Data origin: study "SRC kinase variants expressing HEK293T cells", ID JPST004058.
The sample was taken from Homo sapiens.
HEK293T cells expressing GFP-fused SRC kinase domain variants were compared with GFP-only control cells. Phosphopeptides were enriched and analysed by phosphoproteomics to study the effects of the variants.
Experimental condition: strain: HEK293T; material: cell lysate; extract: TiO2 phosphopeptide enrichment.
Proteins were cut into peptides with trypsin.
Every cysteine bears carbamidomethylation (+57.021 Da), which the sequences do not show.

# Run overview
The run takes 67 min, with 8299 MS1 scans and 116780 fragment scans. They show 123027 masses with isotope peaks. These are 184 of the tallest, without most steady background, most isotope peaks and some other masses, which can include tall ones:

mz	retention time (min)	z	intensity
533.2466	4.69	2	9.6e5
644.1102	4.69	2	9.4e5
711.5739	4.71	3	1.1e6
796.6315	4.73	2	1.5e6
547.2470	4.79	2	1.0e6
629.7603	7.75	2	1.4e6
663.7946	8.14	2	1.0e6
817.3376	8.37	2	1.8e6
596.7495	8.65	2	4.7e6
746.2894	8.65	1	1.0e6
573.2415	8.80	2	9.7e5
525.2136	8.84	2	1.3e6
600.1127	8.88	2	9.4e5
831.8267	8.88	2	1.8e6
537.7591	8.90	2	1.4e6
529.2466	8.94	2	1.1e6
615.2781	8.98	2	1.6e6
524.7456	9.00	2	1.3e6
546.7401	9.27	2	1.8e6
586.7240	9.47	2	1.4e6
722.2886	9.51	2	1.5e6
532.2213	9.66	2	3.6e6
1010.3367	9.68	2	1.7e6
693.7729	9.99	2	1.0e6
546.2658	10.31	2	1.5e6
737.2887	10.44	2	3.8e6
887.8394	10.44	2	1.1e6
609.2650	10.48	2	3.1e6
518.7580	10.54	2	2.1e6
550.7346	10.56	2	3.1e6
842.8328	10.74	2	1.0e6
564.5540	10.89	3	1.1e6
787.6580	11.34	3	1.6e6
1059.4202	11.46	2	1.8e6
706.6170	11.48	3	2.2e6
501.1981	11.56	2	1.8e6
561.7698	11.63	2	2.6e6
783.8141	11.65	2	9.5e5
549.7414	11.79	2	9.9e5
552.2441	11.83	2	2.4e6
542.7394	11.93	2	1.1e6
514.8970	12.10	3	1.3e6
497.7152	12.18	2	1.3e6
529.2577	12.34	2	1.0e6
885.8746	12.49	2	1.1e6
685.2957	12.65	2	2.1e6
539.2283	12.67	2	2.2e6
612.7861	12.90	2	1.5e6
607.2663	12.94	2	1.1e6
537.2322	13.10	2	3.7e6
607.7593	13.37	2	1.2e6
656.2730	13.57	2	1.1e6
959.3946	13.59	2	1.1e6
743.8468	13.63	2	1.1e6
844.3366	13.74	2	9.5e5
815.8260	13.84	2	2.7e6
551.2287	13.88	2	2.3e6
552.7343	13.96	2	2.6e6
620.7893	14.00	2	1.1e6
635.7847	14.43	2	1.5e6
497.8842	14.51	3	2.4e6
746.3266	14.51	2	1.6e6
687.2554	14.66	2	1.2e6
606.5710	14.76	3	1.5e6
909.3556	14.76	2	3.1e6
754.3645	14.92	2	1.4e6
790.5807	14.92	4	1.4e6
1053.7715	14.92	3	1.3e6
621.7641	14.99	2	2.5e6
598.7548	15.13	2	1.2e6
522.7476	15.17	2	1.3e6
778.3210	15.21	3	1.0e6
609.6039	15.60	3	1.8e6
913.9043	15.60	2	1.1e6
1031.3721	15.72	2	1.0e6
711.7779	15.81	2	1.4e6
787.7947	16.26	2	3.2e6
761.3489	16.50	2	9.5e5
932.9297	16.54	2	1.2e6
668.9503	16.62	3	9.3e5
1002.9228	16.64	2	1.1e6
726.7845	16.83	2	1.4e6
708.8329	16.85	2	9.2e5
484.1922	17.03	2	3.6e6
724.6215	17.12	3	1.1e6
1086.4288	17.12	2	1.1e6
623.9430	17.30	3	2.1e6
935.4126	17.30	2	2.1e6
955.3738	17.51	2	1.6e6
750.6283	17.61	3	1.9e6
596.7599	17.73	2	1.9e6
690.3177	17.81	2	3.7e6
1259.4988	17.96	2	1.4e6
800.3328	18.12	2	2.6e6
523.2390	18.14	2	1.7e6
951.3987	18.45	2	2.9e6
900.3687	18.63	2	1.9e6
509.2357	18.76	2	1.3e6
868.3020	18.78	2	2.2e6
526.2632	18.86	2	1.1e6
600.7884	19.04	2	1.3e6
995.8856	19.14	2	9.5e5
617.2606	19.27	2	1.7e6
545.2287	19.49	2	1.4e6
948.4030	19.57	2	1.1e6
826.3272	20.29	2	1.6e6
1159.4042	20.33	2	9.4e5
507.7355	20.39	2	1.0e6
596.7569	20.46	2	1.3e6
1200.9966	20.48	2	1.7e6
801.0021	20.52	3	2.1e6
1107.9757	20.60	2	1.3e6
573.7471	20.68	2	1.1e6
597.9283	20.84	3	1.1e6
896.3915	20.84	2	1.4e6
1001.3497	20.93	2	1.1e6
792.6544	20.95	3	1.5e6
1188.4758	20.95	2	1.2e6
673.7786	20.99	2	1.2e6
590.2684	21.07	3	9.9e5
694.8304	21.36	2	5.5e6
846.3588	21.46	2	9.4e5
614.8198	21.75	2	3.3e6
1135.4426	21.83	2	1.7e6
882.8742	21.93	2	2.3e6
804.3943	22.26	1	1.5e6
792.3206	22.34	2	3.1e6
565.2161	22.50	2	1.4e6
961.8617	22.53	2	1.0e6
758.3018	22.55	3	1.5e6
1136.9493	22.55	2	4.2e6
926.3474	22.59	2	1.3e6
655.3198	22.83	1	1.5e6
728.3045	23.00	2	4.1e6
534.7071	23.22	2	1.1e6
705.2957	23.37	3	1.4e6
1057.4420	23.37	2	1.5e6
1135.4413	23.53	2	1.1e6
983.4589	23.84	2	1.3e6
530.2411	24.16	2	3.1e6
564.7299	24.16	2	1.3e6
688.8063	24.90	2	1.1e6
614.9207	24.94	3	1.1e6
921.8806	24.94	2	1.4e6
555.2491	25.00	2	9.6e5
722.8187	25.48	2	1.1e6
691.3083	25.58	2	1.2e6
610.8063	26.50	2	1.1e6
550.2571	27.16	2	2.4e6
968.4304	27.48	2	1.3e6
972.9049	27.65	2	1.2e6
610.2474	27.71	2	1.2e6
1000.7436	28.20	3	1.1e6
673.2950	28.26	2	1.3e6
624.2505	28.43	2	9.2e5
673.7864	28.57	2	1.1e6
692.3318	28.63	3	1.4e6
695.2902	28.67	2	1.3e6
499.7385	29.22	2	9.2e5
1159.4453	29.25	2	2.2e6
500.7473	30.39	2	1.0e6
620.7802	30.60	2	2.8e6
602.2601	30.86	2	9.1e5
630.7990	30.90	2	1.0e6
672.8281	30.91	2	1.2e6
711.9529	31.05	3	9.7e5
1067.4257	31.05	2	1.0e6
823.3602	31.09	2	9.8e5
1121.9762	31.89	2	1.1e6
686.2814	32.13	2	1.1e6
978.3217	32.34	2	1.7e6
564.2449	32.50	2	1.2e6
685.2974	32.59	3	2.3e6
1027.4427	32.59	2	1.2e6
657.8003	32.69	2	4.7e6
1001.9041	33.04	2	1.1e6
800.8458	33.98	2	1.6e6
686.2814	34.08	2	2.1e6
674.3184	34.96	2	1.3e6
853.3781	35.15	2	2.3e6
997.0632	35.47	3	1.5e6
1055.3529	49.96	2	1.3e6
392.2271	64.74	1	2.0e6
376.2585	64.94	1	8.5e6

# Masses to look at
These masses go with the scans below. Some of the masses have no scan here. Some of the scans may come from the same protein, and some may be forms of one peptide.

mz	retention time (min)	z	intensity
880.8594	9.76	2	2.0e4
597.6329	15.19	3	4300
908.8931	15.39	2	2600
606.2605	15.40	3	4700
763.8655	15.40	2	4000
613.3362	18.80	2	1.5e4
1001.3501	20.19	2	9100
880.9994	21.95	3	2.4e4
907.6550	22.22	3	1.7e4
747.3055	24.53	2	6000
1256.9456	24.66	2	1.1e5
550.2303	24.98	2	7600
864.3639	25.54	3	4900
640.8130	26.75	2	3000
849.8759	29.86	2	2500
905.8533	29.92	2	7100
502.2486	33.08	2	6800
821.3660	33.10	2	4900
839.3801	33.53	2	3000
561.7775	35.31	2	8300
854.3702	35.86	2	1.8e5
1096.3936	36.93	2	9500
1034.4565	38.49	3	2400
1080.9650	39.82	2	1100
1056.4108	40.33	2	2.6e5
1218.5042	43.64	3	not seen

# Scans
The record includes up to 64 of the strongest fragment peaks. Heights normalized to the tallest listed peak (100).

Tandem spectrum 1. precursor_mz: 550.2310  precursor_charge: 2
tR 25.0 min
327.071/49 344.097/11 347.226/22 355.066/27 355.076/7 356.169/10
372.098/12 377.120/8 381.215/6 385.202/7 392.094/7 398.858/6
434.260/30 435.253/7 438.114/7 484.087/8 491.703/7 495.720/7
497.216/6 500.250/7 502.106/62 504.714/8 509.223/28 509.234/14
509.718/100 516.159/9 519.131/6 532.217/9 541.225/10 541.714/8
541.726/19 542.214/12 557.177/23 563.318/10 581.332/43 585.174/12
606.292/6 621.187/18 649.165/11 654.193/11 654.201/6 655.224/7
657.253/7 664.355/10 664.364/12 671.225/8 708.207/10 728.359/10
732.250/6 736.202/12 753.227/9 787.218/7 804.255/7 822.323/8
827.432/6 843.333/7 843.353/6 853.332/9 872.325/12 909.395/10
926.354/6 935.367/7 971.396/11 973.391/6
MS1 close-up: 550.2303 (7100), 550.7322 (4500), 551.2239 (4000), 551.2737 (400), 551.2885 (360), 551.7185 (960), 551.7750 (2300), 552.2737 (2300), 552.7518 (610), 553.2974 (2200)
Peptide candidates:
1. QY[Phospho]M[Oxidation]FSSLK, 99%
Source protein: X-ray repair cross-complementing protein 5 (XRCC5, P13010)
Ions assigned: y3 (347.226), y4 (434.260), y5 (581.332), y6 (728.359), y7 (971.396), b2 (372.098), b3 (519.131), b5 (753.227), y5-H2O (563.318), y6-CH4SO (664.364), y6-NH3^2+ (356.169), b2-NH3 (355.066), b3-NH3 (502.106), b4-NH3 (649.165), b5-NH3 (736.202), a2 (344.097), precursor-H2O^2+ (541.225), precursor-NH3^2+ (541.714)

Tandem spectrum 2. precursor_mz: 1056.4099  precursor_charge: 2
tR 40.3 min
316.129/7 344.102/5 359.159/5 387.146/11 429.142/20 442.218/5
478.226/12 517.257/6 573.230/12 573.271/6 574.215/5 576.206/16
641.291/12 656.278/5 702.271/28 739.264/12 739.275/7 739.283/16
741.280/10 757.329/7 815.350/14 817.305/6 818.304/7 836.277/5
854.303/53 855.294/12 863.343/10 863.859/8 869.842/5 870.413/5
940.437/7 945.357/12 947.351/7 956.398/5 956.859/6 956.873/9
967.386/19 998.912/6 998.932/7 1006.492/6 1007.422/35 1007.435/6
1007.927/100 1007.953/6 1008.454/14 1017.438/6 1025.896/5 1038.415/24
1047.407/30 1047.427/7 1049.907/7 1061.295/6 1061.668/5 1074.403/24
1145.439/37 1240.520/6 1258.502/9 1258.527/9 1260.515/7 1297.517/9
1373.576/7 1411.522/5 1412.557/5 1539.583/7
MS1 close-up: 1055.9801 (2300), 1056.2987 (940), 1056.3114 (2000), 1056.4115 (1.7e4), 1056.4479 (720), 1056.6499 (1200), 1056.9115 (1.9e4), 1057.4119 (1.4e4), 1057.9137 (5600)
Peptide candidates:
1. AEGEWEDQEALDYFS[Phospho]DK, 98%
Source protein: Bcl-2-associated transcription factor 1 (BCLAF1, Q9NYF8)
Ions assigned: y3 (429.142), y4 (576.206), y5 (739.275), y6 (854.303), y7 (967.386), y8 (1038.415), y12 (1539.583), y13^2+ (863.343), b4 (387.146), b5 (573.230), b6 (702.271), b7 (817.305), b8 (945.357), b9 (1074.403), b10 (1145.439), b11 (1258.527), b12 (1373.576), y4-H3PO4 (478.226), y5-H3PO4 (641.291), y6-H2O (836.277), y8-H3PO4 (940.437), y15-H2O^2+ (947.351), b11-H2O (1240.520), a4 (359.159), precursor-H3PO4^2+ (1007.422), precursor-H2O^2+ (1047.407), int EW (316.129)

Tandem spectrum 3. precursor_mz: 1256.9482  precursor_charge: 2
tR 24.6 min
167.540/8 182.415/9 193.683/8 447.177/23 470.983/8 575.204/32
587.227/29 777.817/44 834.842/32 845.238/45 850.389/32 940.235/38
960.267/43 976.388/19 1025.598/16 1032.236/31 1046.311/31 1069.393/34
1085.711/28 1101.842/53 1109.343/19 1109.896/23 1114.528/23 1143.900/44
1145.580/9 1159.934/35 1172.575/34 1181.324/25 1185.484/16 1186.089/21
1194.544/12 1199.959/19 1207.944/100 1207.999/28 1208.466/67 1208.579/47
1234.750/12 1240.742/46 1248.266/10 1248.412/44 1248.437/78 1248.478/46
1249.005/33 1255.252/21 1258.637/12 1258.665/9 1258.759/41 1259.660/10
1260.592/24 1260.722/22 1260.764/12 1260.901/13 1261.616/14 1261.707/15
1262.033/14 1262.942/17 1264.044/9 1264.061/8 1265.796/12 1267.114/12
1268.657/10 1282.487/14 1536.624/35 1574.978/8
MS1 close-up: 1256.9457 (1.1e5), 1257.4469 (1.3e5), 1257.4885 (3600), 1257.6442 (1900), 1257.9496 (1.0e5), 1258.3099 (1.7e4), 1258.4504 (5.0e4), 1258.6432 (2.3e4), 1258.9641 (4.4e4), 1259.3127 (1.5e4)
Peptide candidates:
1. FNDS[Phospho]EGDDTEETEDY[Phospho]RQFR, 50%
2. FNDS[Phospho]EGDDT[Phospho]EETEDYRQFR, 5%
These differ only in where the modification sits.
Source protein: Bcl-2-associated transcription factor 1 (BCLAF1, Q9NYF8), if the peptide is right
Ions assigned, assuming the first: y12^2+ (834.842), b7 (845.238), b8 (960.267), y11-NH3 (1536.624), y15-H2O^2+ (976.388), b5-H3PO4 (575.204), precursor-H3PO4^2+ (1207.944), precursor-NH3^2+ (1248.437)

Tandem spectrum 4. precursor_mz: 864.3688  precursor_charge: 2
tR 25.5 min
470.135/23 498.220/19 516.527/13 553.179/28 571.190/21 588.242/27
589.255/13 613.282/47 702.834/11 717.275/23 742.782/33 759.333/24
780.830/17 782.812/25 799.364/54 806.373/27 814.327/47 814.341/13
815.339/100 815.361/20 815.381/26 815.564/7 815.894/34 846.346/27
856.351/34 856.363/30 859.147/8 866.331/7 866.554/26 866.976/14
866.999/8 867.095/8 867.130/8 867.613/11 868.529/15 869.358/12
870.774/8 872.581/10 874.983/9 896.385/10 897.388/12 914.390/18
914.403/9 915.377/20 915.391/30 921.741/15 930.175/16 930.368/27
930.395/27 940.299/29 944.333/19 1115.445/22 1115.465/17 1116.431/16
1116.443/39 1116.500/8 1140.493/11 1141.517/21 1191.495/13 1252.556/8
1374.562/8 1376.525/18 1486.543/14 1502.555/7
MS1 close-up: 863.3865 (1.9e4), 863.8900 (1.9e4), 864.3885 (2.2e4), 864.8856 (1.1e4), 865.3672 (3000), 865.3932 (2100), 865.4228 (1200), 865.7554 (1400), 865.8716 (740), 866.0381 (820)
Peptide candidates:
1. PKEEEWDPEY[Phospho]TPK, 98%
Source protein: Bcl-2-associated transcription factor 1 (BCLAF1, Q9NYF8)
Ions assigned: y4 (588.242), y5 (717.275), y6 (814.341), y8 (1115.445), y11 (1502.555), b5 (613.282), b6 (799.364), b7 (914.390), b9 (1140.493), b11^2+ (742.782), b7-H2O (896.385), b12-NH3^2+ (782.812), precursor-H3PO4^2+ (815.381), int PEY[Phospho] (470.135)

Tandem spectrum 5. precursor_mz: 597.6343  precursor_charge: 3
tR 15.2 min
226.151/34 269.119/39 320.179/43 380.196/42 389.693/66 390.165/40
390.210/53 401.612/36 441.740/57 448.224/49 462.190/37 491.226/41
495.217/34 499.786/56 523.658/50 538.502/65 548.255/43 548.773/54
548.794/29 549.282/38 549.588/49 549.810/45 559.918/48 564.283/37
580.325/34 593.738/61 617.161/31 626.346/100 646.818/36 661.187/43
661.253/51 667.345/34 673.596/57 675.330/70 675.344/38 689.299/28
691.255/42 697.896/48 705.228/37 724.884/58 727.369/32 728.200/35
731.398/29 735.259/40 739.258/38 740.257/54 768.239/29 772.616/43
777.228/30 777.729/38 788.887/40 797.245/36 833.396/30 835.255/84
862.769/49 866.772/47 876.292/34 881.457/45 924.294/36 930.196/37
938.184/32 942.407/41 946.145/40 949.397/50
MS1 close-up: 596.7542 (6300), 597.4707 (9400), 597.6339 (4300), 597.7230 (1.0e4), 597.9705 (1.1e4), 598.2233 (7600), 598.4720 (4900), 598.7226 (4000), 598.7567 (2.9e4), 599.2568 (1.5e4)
Peptide candidates:
1. DVVQM[Oxidation]VAQLVSEDVDK, 30%
2. INYGGEVPKSYYLCK, 5%
The fragments do not clearly separate these candidates.
Source protein: Testis-expressed protein 22 (TEX22, C9J3V5), if the peptide is right
Ions assigned, assuming the first: y12^2+ (675.330), y14^2+ (788.887)

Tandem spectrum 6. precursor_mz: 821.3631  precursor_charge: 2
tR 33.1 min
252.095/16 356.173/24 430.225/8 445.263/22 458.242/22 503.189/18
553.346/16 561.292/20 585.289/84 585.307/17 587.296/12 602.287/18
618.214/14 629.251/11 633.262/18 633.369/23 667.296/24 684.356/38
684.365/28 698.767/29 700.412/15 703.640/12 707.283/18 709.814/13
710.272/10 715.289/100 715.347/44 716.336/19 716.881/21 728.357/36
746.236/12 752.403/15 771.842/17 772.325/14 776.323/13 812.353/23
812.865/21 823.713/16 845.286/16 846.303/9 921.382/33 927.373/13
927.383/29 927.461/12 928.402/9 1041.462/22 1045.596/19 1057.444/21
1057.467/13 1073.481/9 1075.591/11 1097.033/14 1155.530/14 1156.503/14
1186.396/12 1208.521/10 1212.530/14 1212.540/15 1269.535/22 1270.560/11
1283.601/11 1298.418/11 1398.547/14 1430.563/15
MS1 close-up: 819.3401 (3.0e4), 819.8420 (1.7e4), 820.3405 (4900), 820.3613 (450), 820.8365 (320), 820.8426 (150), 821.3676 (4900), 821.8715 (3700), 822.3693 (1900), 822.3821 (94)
Peptide candidates:
1. VLCGGDIY[Phospho]VPEDPK, 99%
Source protein: 4-trimethylaminobutyraldehyde dehydrogenase (ALDH9A1, P49189)
Ions assigned: y5 (585.289), y6 (684.356), y7 (927.383), y10 (1212.530), y11 (1269.535), y12^2+ (715.289), y13^2+ (771.842), b7 (715.347), b9 (1057.444), b12 (1398.547), precursor-H2O^2+ (812.353), precursor-NH3^2+ (812.865)

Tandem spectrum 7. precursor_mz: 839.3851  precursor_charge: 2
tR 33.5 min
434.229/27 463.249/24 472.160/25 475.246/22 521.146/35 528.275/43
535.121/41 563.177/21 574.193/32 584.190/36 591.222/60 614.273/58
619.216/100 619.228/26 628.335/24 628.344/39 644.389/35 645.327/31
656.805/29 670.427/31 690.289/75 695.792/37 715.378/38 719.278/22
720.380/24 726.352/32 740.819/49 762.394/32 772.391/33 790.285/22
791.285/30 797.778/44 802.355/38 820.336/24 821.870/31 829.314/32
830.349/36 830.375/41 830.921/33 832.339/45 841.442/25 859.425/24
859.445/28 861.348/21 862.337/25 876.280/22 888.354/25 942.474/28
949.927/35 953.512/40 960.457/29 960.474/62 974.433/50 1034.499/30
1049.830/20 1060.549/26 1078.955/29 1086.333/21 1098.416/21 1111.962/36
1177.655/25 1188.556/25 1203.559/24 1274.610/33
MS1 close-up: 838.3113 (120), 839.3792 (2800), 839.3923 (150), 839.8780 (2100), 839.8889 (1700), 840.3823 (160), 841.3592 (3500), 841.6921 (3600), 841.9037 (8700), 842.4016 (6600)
Peptide candidates:
1. Y[Phospho]EFVVTSGSPVAADR, 75%
2. YEFVVT[Phospho]SGSPVAADR, 10%
These differ only in where the modification sits.
Source protein: Folliculin (FLCN, Q8NFG4)
Ions assigned, assuming the first: y6 (628.344), y7 (715.378), y8 (772.391), y9 (859.425), y10 (960.474), b4 (619.216), y10-H2O (942.474), b7-H2O (888.354), a4 (591.222), precursor-H2O^2+ (830.375)

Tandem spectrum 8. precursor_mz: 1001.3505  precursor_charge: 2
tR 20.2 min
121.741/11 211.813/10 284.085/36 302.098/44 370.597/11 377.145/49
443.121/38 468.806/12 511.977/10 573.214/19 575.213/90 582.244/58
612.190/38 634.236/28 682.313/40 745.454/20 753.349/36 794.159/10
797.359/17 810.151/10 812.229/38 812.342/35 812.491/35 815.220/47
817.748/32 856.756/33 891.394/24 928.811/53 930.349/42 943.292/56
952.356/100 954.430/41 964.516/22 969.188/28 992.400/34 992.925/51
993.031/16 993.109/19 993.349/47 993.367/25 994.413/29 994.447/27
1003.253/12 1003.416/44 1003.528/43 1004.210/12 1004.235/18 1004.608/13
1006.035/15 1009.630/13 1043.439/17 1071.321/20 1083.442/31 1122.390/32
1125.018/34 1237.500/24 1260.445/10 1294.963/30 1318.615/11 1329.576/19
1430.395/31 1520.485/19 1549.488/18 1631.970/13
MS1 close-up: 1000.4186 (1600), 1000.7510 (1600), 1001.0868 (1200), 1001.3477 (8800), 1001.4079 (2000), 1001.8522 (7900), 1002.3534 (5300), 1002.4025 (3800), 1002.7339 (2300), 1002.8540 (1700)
Peptide candidates:
1. FNDSEGDDT[Phospho]EETEDYR, 55%
2. FNDS[Phospho]EGDDTEETEDYR, 15%
3. FNDSEGDDTEETEDY[Phospho]R, 15%
These differ only in where the modification sits.
Source protein: Bcl-2-associated transcription factor 1 (BCLAF1, Q9NYF8)
Ions assigned, assuming the first: y4 (582.244), y6 (812.342), y8 (1122.390), b3 (377.145), b13 (1549.488), y12-H2O (1520.485), b5-H2O (575.213), precursor-H3PO4^2+ (952.356), int EGD-H2O (284.085), int EGD (302.098)

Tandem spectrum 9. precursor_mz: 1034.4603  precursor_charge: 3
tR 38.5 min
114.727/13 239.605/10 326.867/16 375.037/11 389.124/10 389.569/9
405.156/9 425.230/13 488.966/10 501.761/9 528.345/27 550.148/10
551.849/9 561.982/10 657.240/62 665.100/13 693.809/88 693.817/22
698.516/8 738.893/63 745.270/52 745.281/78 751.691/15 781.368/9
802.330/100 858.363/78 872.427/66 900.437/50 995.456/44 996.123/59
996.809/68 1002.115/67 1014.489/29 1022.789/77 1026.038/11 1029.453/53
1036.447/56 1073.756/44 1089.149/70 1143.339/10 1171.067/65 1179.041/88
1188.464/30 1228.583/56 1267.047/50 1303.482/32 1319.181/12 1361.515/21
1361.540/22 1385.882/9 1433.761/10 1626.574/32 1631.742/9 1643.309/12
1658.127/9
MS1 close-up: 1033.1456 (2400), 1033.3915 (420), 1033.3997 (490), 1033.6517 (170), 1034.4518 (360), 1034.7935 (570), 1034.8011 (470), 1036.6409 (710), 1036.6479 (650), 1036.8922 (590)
Peptide candidates: unidentified

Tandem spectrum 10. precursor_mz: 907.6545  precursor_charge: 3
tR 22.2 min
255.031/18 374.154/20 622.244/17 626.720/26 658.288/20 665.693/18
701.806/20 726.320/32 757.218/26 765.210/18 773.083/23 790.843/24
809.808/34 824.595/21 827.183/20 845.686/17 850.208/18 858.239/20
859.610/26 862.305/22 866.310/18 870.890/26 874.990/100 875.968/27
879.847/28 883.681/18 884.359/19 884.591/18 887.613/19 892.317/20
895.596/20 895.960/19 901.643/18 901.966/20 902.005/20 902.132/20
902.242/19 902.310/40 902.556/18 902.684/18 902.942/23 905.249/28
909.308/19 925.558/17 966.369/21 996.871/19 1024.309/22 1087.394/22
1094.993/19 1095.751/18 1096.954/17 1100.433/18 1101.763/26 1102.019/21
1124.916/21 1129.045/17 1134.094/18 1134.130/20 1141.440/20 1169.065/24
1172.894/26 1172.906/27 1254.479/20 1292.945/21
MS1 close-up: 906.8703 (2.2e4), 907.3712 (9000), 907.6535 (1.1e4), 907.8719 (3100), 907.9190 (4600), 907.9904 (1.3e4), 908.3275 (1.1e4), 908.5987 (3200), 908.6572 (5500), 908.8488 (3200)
Peptide candidates:
1. FNDS[Phospho]EGDDT[Phospho]EETEDY[Phospho]RQFRK, 55%
Source protein: Bcl-2-associated transcription factor 1 (BCLAF1, Q9NYF8), if the peptide is right
Ions assigned: y10^2+ (726.320), y11^2+ (790.843), y17^2+ (1172.906), precursor-H3PO4^3+ (874.990), precursor-H2O^3+ (901.643), precursor-NH3^3+ (901.966)

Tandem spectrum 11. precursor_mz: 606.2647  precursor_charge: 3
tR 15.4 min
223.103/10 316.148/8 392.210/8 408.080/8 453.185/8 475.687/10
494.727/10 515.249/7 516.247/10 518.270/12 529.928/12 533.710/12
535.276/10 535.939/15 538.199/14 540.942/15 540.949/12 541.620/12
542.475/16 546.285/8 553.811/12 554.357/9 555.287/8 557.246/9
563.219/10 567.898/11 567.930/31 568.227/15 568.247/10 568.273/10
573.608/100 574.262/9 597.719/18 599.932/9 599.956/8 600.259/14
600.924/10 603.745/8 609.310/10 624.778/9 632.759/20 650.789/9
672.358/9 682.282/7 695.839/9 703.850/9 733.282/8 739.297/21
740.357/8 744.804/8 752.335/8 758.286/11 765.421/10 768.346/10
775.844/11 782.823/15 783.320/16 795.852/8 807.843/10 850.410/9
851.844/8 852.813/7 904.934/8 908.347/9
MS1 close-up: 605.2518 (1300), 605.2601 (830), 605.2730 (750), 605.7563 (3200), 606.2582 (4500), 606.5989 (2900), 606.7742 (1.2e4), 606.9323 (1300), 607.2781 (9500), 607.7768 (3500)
Peptide candidates:
1. KAEGEPQEES[Phospho]PLKS[Phospho]K, 99%
Source protein: Bcl-2-associated transcription factor 1 (BCLAF1, Q9NYF8)
Ions assigned: y4 (555.287), y12^2+ (744.804), b5 (515.249), b7 (740.357), b13^2+ (752.335), y5-H3PO4 (554.357), y7-H3PO4 (850.410), y14-H3PO4^2+ (795.852), precursor-H3PO4^3+ (573.608), precursor-H2O^3+ (600.259)

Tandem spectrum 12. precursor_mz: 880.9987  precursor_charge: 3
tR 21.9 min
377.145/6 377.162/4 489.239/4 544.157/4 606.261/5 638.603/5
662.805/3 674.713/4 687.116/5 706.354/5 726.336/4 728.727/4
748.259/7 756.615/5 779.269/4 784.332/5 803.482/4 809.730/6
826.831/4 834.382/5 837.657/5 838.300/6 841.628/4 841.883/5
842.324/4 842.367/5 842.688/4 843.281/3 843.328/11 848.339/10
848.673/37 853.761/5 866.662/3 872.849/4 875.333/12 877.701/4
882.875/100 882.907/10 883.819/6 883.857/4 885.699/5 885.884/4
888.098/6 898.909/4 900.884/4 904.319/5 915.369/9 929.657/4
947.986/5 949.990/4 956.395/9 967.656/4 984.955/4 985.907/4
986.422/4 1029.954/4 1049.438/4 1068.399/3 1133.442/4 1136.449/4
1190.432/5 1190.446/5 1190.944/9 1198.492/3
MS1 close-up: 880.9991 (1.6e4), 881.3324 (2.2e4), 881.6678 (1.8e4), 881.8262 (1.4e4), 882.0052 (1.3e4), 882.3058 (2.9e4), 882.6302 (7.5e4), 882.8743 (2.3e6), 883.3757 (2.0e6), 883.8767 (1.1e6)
Peptide candidates:
1. FNDS[Phospho]EGDDTEETEDY[Phospho]RQFRK, 85%
Source protein: Bcl-2-associated transcription factor 1 (BCLAF1, Q9NYF8)
Ions assigned: y6^2+ (489.239), y14^2+ (956.395), y18^2+ (1190.432), b3 (377.145), precursor-H3PO4^3+ (848.339), y18^2+ M+1 (1190.944)

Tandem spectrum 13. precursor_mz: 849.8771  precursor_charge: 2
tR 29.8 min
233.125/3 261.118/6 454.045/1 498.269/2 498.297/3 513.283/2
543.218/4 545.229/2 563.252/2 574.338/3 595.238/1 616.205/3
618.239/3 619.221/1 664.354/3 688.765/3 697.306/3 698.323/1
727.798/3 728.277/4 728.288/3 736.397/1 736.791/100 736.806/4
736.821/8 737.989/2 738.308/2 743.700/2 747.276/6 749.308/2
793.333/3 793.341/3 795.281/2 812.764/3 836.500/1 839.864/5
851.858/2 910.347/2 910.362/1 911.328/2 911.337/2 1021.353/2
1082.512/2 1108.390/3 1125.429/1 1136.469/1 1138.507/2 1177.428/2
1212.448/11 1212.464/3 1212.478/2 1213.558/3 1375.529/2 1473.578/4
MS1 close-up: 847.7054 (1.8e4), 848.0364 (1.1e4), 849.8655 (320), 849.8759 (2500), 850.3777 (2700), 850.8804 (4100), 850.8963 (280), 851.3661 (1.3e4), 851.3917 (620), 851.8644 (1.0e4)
Peptide candidates:
1. IIPYSSQYEEAY[Phospho]R, 99%
Source protein: Folliculin (FLCN, Q8NFG4)
Ions assigned: y4 (618.239), y5 (747.276), y6 (910.347), y8 (1125.429), y9 (1212.464), y10 (1375.529), y11^2+ (736.791), y12^2+ (793.333), b5 (574.338), y7-NH3 (1021.353), y8-NH3 (1108.390), y11-H2O^2+ (727.798), y11-NH3^2+ (728.277), int PYSSQ (563.252)

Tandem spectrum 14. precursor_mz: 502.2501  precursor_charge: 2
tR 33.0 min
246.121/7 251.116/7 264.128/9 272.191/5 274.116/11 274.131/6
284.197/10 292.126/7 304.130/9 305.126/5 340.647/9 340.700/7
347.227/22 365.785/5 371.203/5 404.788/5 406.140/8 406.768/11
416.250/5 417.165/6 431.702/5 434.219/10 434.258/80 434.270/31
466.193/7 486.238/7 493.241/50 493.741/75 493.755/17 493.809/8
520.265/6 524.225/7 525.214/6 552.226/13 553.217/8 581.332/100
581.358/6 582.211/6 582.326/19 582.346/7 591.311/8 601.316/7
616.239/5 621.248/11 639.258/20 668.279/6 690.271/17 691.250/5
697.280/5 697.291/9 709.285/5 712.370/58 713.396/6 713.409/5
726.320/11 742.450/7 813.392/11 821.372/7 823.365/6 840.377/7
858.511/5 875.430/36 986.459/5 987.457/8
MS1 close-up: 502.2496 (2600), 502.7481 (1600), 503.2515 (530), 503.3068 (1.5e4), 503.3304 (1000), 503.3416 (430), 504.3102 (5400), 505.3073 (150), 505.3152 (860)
Compared with scan 1, this peptide measures about 95.96 Da lighter. Shared peaks include that scan's y3, y4 and y5. Shifted by that mass: that scan's y7 to 875.430.
Peptide candidates:
1. QYMFSSLK, 99%
Source protein: X-ray repair cross-complementing protein 5 (XRCC5, P13010)
Ions assigned: y3 (347.227), y4 (434.258), y5 (581.332), y6 (712.370), y7 (875.430), b2 (292.126), y4-H2O (416.250), b2-H2O (274.116), b3-NH3 (406.140), b4-H2O (552.226), b4-NH3 (553.217), b5-H2O (639.258), precursor-H2O^2+ (493.241), precursor-NH3^2+ (493.741)

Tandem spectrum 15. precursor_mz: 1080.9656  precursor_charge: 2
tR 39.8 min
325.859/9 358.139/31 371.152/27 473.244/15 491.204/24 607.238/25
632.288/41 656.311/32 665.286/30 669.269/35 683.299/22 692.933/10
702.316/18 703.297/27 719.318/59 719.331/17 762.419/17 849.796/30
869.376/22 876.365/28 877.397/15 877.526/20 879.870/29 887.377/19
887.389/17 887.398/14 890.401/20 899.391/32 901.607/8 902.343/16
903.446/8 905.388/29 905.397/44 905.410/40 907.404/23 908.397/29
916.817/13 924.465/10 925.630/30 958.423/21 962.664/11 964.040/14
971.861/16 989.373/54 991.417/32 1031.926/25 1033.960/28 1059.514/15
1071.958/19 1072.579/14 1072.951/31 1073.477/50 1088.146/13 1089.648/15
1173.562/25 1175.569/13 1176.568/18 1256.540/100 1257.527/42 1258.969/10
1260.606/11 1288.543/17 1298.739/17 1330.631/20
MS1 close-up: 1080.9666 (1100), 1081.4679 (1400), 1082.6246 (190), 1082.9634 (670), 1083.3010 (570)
Peptide candidates:
1. SSATSGDIWPGLSAY[Phospho]DNSPR, 80%
2. SSATSGDIWPGLSAYDNS[Phospho]PR, 10%
These differ only in where the modification sits.
Source protein: Bcl-2-associated transcription factor 1 (BCLAF1, Q9NYF8)
Ions assigned, assuming the first: y4 (473.244), y7 (902.343), y8 (989.373), y11 (1256.540), y17^2+ (958.423), b6 (491.204), b8 (719.318), b9 (905.397), b14 (1330.631), y16-NH3^2+ (899.391), b9-H2O (887.389), precursor-H2O^2+ (1071.958), int PGLSAY[Phospho] (669.269)

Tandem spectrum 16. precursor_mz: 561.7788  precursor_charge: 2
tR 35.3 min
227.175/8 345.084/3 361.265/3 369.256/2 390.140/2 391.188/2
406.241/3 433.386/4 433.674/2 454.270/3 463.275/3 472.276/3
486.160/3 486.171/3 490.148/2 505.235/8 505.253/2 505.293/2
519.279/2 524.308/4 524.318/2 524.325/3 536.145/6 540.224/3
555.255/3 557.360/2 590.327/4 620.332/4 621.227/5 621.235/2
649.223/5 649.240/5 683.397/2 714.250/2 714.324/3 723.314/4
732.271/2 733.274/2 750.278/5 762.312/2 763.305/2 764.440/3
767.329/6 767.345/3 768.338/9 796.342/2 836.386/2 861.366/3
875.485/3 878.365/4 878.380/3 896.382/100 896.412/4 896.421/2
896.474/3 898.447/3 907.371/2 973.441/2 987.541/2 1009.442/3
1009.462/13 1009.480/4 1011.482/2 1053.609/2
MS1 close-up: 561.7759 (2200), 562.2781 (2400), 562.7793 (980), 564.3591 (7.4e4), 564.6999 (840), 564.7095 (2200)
Peptide candidates:
1. LIEY[Phospho]YLTK, 50%
2. LIEYY[Phospho]LTK, 45%
These differ only in where the modification sits.
Source protein: Nuclear receptor coactivator 7 (NCOA7, Q8NI08)
Ions assigned, assuming the first: y4 (524.308), y5 (767.345), y6 (896.382), y7 (1009.462), y7^2+ (505.235), b2 (227.175), b5 (762.312), y6-H2O (878.365), int EY[Phospho]Y (536.145), int Y[Phospho]YLT (621.235), int IEY[Phospho]Y (649.223)

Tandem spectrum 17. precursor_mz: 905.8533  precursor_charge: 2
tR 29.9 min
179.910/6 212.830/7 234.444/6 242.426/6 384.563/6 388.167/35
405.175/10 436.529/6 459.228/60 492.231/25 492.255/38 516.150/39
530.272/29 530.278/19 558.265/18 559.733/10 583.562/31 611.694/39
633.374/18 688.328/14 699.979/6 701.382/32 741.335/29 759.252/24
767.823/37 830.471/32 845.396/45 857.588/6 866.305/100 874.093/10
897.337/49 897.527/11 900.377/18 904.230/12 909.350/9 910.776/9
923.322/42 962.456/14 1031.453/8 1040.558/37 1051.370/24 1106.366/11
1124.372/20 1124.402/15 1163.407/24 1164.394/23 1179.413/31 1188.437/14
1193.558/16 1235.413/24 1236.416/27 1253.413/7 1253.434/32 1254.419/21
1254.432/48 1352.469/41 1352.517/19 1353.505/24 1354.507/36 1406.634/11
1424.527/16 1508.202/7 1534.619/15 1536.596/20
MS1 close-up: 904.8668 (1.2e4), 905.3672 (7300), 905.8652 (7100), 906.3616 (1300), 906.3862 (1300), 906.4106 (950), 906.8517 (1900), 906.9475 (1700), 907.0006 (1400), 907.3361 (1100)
Peptide candidates:
1. CNIAVEEEY[Phospho]MTDEK, 99%
Source protein: Nuclear receptor coactivator 7 (NCOA7, Q8NI08)
Ions assigned: y4 (492.231), y6 (866.305), y8 (1124.372), y9 (1253.434), y10 (1352.517), y12 (1536.596), b3 (388.167), b5 (558.265), b9 (1188.437), y8-H2O (1106.366), y9-H2O (1235.413), y9-NH3 (1236.416), a5 (530.278), precursor-NH3^2+ (897.337), y9 M+1 (1254.432)

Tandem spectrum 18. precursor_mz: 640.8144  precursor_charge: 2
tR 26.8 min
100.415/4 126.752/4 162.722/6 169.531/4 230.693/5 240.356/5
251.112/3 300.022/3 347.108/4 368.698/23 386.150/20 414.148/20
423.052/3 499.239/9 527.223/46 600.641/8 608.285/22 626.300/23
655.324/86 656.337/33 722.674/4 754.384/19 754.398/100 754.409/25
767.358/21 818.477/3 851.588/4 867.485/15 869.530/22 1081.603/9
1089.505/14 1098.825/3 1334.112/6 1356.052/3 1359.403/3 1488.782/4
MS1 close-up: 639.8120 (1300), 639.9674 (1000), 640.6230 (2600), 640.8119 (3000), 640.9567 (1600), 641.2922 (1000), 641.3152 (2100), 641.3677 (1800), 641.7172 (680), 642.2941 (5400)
Peptide candidates:
1. Y[Phospho]GLLVGGAASHR, 90%
Source protein: Nicotinate-nucleotide pyrophosphorylase [carboxylating] (QPRT, Q15274)
Ions assigned: y7 (655.324), y8 (754.398), y9 (867.485), b3 (414.148), b4 (527.223), b5 (626.300), y8-H2O^2+ (368.698), b5-H2O (608.285), a3 (386.150)

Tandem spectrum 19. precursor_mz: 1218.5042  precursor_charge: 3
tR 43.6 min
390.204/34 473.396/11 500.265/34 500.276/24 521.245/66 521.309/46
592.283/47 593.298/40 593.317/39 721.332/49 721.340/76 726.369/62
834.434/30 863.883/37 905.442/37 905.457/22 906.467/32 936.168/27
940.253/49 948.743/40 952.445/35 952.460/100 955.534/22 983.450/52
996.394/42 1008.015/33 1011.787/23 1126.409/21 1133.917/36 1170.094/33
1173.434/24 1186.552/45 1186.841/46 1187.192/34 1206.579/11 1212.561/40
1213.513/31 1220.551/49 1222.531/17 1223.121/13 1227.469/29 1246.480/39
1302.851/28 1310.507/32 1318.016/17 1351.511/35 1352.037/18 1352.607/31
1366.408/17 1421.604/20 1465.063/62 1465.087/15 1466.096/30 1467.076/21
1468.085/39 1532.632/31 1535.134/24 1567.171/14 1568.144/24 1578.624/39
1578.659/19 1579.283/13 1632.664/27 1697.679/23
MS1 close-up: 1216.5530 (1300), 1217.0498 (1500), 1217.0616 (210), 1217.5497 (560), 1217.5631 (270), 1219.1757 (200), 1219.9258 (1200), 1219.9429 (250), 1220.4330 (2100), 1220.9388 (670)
Peptide candidates:
1. VTDALPEPEPPGAM[Oxidation]AAS[Phospho]EDEEEEEEALEAMQSR, 90%
Source protein: Charged multivesicular body protein 3 (CHMP3, Q9Y3E7)
Ions assigned: y3 (390.204), y4 (521.245), y5 (592.283), y6 (721.332), y8 (905.457), y12 (1421.604), y24^2+ (1351.511), b5 (500.276), b7 (726.369), b9 (952.460), y13-H2O (1532.632)

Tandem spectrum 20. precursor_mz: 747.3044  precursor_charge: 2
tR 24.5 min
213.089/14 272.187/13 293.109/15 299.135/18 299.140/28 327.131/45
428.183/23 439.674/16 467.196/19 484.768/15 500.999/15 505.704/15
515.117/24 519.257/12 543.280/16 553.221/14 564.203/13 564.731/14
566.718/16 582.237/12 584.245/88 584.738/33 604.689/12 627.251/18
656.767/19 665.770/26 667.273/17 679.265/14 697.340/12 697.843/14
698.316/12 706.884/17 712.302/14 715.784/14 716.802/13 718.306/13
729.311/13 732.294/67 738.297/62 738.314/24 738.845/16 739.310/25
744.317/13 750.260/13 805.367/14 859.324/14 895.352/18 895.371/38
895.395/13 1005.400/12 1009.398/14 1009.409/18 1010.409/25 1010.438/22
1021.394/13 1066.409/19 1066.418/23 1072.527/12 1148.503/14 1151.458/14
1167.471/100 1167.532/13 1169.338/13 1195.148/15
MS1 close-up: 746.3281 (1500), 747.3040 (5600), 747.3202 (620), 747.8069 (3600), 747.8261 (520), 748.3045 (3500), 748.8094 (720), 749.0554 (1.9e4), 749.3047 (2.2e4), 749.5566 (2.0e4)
Peptide candidates:
1. YYTGNYDQY[Phospho]VK, 98%
Source protein: ATP-binding cassette sub-family F member 2 (ABCF2, Q9UG63)
Ions assigned: y5 (732.294), y6 (895.352), y7 (1009.398), y8 (1066.418), y9 (1167.471), y9^2+ (584.245), y10^2+ (665.770), b2 (327.131), b3 (428.183), b8 (1005.400), y6-NH3^2+ (439.674), y10-H2O^2+ (656.767), b4-H2O (467.196), b7-H2O (859.324), a2 (299.140), precursor-H3PO4^2+ (698.316), precursor-H2O^2+ (738.297)

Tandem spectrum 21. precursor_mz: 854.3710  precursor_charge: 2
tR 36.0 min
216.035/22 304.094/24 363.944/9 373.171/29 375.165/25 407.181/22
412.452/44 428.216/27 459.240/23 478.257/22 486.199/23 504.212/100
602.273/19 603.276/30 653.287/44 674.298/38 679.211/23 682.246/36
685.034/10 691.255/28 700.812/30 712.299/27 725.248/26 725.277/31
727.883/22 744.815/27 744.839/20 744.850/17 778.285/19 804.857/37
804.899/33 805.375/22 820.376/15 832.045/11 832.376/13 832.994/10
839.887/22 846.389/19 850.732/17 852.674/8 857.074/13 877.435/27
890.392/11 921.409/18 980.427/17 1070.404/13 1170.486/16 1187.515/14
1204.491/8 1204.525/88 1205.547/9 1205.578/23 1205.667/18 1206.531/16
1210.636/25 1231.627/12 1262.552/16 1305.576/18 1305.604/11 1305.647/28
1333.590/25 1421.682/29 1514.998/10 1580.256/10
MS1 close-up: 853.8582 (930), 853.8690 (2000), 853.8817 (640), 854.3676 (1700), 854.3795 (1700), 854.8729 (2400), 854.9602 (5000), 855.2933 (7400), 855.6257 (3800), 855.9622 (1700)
Peptide candidates:
1. MGDVTPEGTY[Phospho]VSPFK, 90%
Source protein: Peroxisomal acyl-coenzyme A oxidase 3 (ACOX3, O15254)
Ions assigned: y4 (478.257), y6 (820.376), y7 (921.409), y10 (1204.525), y11 (1305.576), y11^2+ (653.287), b3 (304.094), b5 (504.212), y10-NH3 (1187.515), b5-H2O (486.199), b7-H2O (712.299), precursor-H3PO4^2+ (805.375), int GDVT (373.171)

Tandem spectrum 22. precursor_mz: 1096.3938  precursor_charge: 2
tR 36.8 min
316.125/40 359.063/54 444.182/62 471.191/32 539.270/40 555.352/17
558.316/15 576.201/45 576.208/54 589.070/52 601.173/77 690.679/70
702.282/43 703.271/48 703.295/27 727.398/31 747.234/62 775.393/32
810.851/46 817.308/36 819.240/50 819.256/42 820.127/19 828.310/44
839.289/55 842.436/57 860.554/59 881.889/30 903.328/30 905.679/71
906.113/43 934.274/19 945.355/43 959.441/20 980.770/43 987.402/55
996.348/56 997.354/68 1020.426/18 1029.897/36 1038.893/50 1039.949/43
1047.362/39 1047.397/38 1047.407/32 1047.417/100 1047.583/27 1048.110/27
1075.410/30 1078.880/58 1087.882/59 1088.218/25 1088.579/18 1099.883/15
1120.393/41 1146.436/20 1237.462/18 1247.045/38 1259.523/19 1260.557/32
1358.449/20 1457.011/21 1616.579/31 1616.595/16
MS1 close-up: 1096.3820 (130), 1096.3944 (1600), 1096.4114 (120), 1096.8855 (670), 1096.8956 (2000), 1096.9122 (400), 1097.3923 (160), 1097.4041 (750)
Compared with scan 2, this peptide measures about 79.97 Da heavier. The peaks in common include scan 2's b6, b7, b8 and y4. Moved by the same mass, divided by the ion's charge: scan 2's y5 to 819.240, y6 to 934.274, y7 to 1047.362, y13^2+ to 903.328.
Peptide candidates:
1. AEGEWEDQEALDY[Phospho]FS[Phospho]DK, 99%
Source protein: Bcl-2-associated transcription factor 1 (BCLAF1, Q9NYF8)
Ions assigned: y4 (576.208), y5 (819.240), y6 (934.274), y7 (1047.362), y13^2+ (903.328), y15^2+ (996.348), b6 (702.282), b7 (817.308), b8 (945.355), b13 (1616.579), y8-H3PO4 (1020.426), y10-NH3 (1358.449), precursor-H3PO4^2+ (1047.407), precursor-NH3^2+ (1087.882)

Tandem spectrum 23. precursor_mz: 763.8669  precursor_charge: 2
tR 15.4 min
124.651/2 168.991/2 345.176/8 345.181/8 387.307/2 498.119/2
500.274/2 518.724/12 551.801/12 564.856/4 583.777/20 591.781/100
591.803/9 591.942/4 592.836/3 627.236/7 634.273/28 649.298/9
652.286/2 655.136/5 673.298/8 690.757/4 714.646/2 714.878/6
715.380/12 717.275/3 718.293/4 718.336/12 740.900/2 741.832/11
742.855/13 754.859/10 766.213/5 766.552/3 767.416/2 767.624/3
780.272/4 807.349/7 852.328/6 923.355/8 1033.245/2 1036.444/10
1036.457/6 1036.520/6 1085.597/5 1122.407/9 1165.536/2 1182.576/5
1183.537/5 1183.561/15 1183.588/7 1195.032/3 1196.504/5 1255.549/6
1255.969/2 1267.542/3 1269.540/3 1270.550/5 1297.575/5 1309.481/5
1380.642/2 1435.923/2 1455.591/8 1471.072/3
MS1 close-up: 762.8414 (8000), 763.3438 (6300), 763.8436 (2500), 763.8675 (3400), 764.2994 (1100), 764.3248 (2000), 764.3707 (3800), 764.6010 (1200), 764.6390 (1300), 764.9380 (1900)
Peptide candidates:
1. TKDPPRY[Phospho]EEAIK, 90%
Source protein: Myocardin-related transcription factor B (MRTFB, Q9ULH7)
Ions assigned: y9 (1182.576), y9^2+ (591.781), y10 (1297.575), y10^2+ (649.298), b3 (345.176), b9 (1196.504), b10 (1267.542), b10^2+ (634.273), b11 (1380.642), y9-NH3 (1165.536), precursor-H3PO4^2+ (714.878), precursor-H2O^2+ (754.859), int PPRY[Phospho]EE (852.328)

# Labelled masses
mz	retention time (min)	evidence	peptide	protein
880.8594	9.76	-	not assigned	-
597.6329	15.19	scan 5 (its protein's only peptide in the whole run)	DVVQM[Oxidation]VAQLVSEDVDK (only a guess)	TEX22, if the peptide is right (rests on one peptide)
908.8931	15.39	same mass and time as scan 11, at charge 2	KAEGEPQEES[Phospho]PLKS[Phospho]K	BCLAF1
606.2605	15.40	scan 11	KAEGEPQEES[Phospho]PLKS[Phospho]K	BCLAF1
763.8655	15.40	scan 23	TKDPPRY[Phospho]EEAIK	MRTFB
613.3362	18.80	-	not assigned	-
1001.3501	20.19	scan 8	FNDSEGDDT[Phospho]EETEDYR (site uncertain)	BCLAF1
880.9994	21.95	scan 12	FNDS[Phospho]EGDDTEETEDY[Phospho]RQFRK	BCLAF1
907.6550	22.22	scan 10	FNDS[Phospho]EGDDT[Phospho]EETEDY[Phospho]RQFRK (uncertain)	BCLAF1, if the peptide is right
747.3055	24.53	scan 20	YYTGNYDQY[Phospho]VK	ABCF2
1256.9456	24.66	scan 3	FNDS[Phospho]EGDDTEETEDY[Phospho]RQFR (only a guess)	BCLAF1, if the peptide is right
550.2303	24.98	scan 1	QY[Phospho]M[Oxidation]FSSLK	XRCC5
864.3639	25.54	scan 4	PKEEEWDPEY[Phospho]TPK	BCLAF1
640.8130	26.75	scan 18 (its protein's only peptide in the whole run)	Y[Phospho]GLLVGGAASHR	QPRT (rests on one peptide)
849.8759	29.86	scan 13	IIPYSSQYEEAY[Phospho]R	FLCN
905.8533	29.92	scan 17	CNIAVEEEY[Phospho]MTDEK	NCOA7
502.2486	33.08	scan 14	QYMFSSLK	XRCC5
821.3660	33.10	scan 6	VLCGGDIY[Phospho]VPEDPK	ALDH9A1
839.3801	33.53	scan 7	Y[Phospho]EFVVTSGSPVAADR (site uncertain)	FLCN
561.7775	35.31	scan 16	LIEY[Phospho]YLTK (site uncertain)	NCOA7
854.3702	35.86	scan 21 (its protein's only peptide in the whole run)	MGDVTPEGTY[Phospho]VSPFK	ACOX3 (rests on one peptide)
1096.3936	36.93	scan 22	AEGEWEDQEALDY[Phospho]FS[Phospho]DK	BCLAF1
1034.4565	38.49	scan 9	not assigned	-
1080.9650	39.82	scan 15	SSATSGDIWPGLSAY[Phospho]DNSPR (site uncertain)	BCLAF1
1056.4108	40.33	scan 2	AEGEWEDQEALDYFS[Phospho]DK	BCLAF1
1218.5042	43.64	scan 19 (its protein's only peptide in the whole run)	VTDALPEPEPPGAM[Oxidation]AAS[Phospho]EDEEEEEEALEAMQSR	CHMP3 (rests on one peptide)

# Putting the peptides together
- Scans 2, 4, 8, 11, 12, 15 and 22: 6 peptides of Bcl-2-associated transcription factor 1 (BCLAF1, Q9NYF8). These scans cover residues 168-182, 205-224, 371-387, 394-413 and 830-842 of its 920 residues. Scans 3 and 10 may belong here too.
- Scans 7 and 13: 2 peptides of Folliculin (FLCN, Q8NFG4). These scans cover residues 402-414 and 463-477 of its 579 residues.
- Scans 16 and 17: 2 peptides of Nuclear receptor coactivator 7 (NCOA7, Q8NI08). These scans cover residues 55-68 and 522-529 of its 942 residues.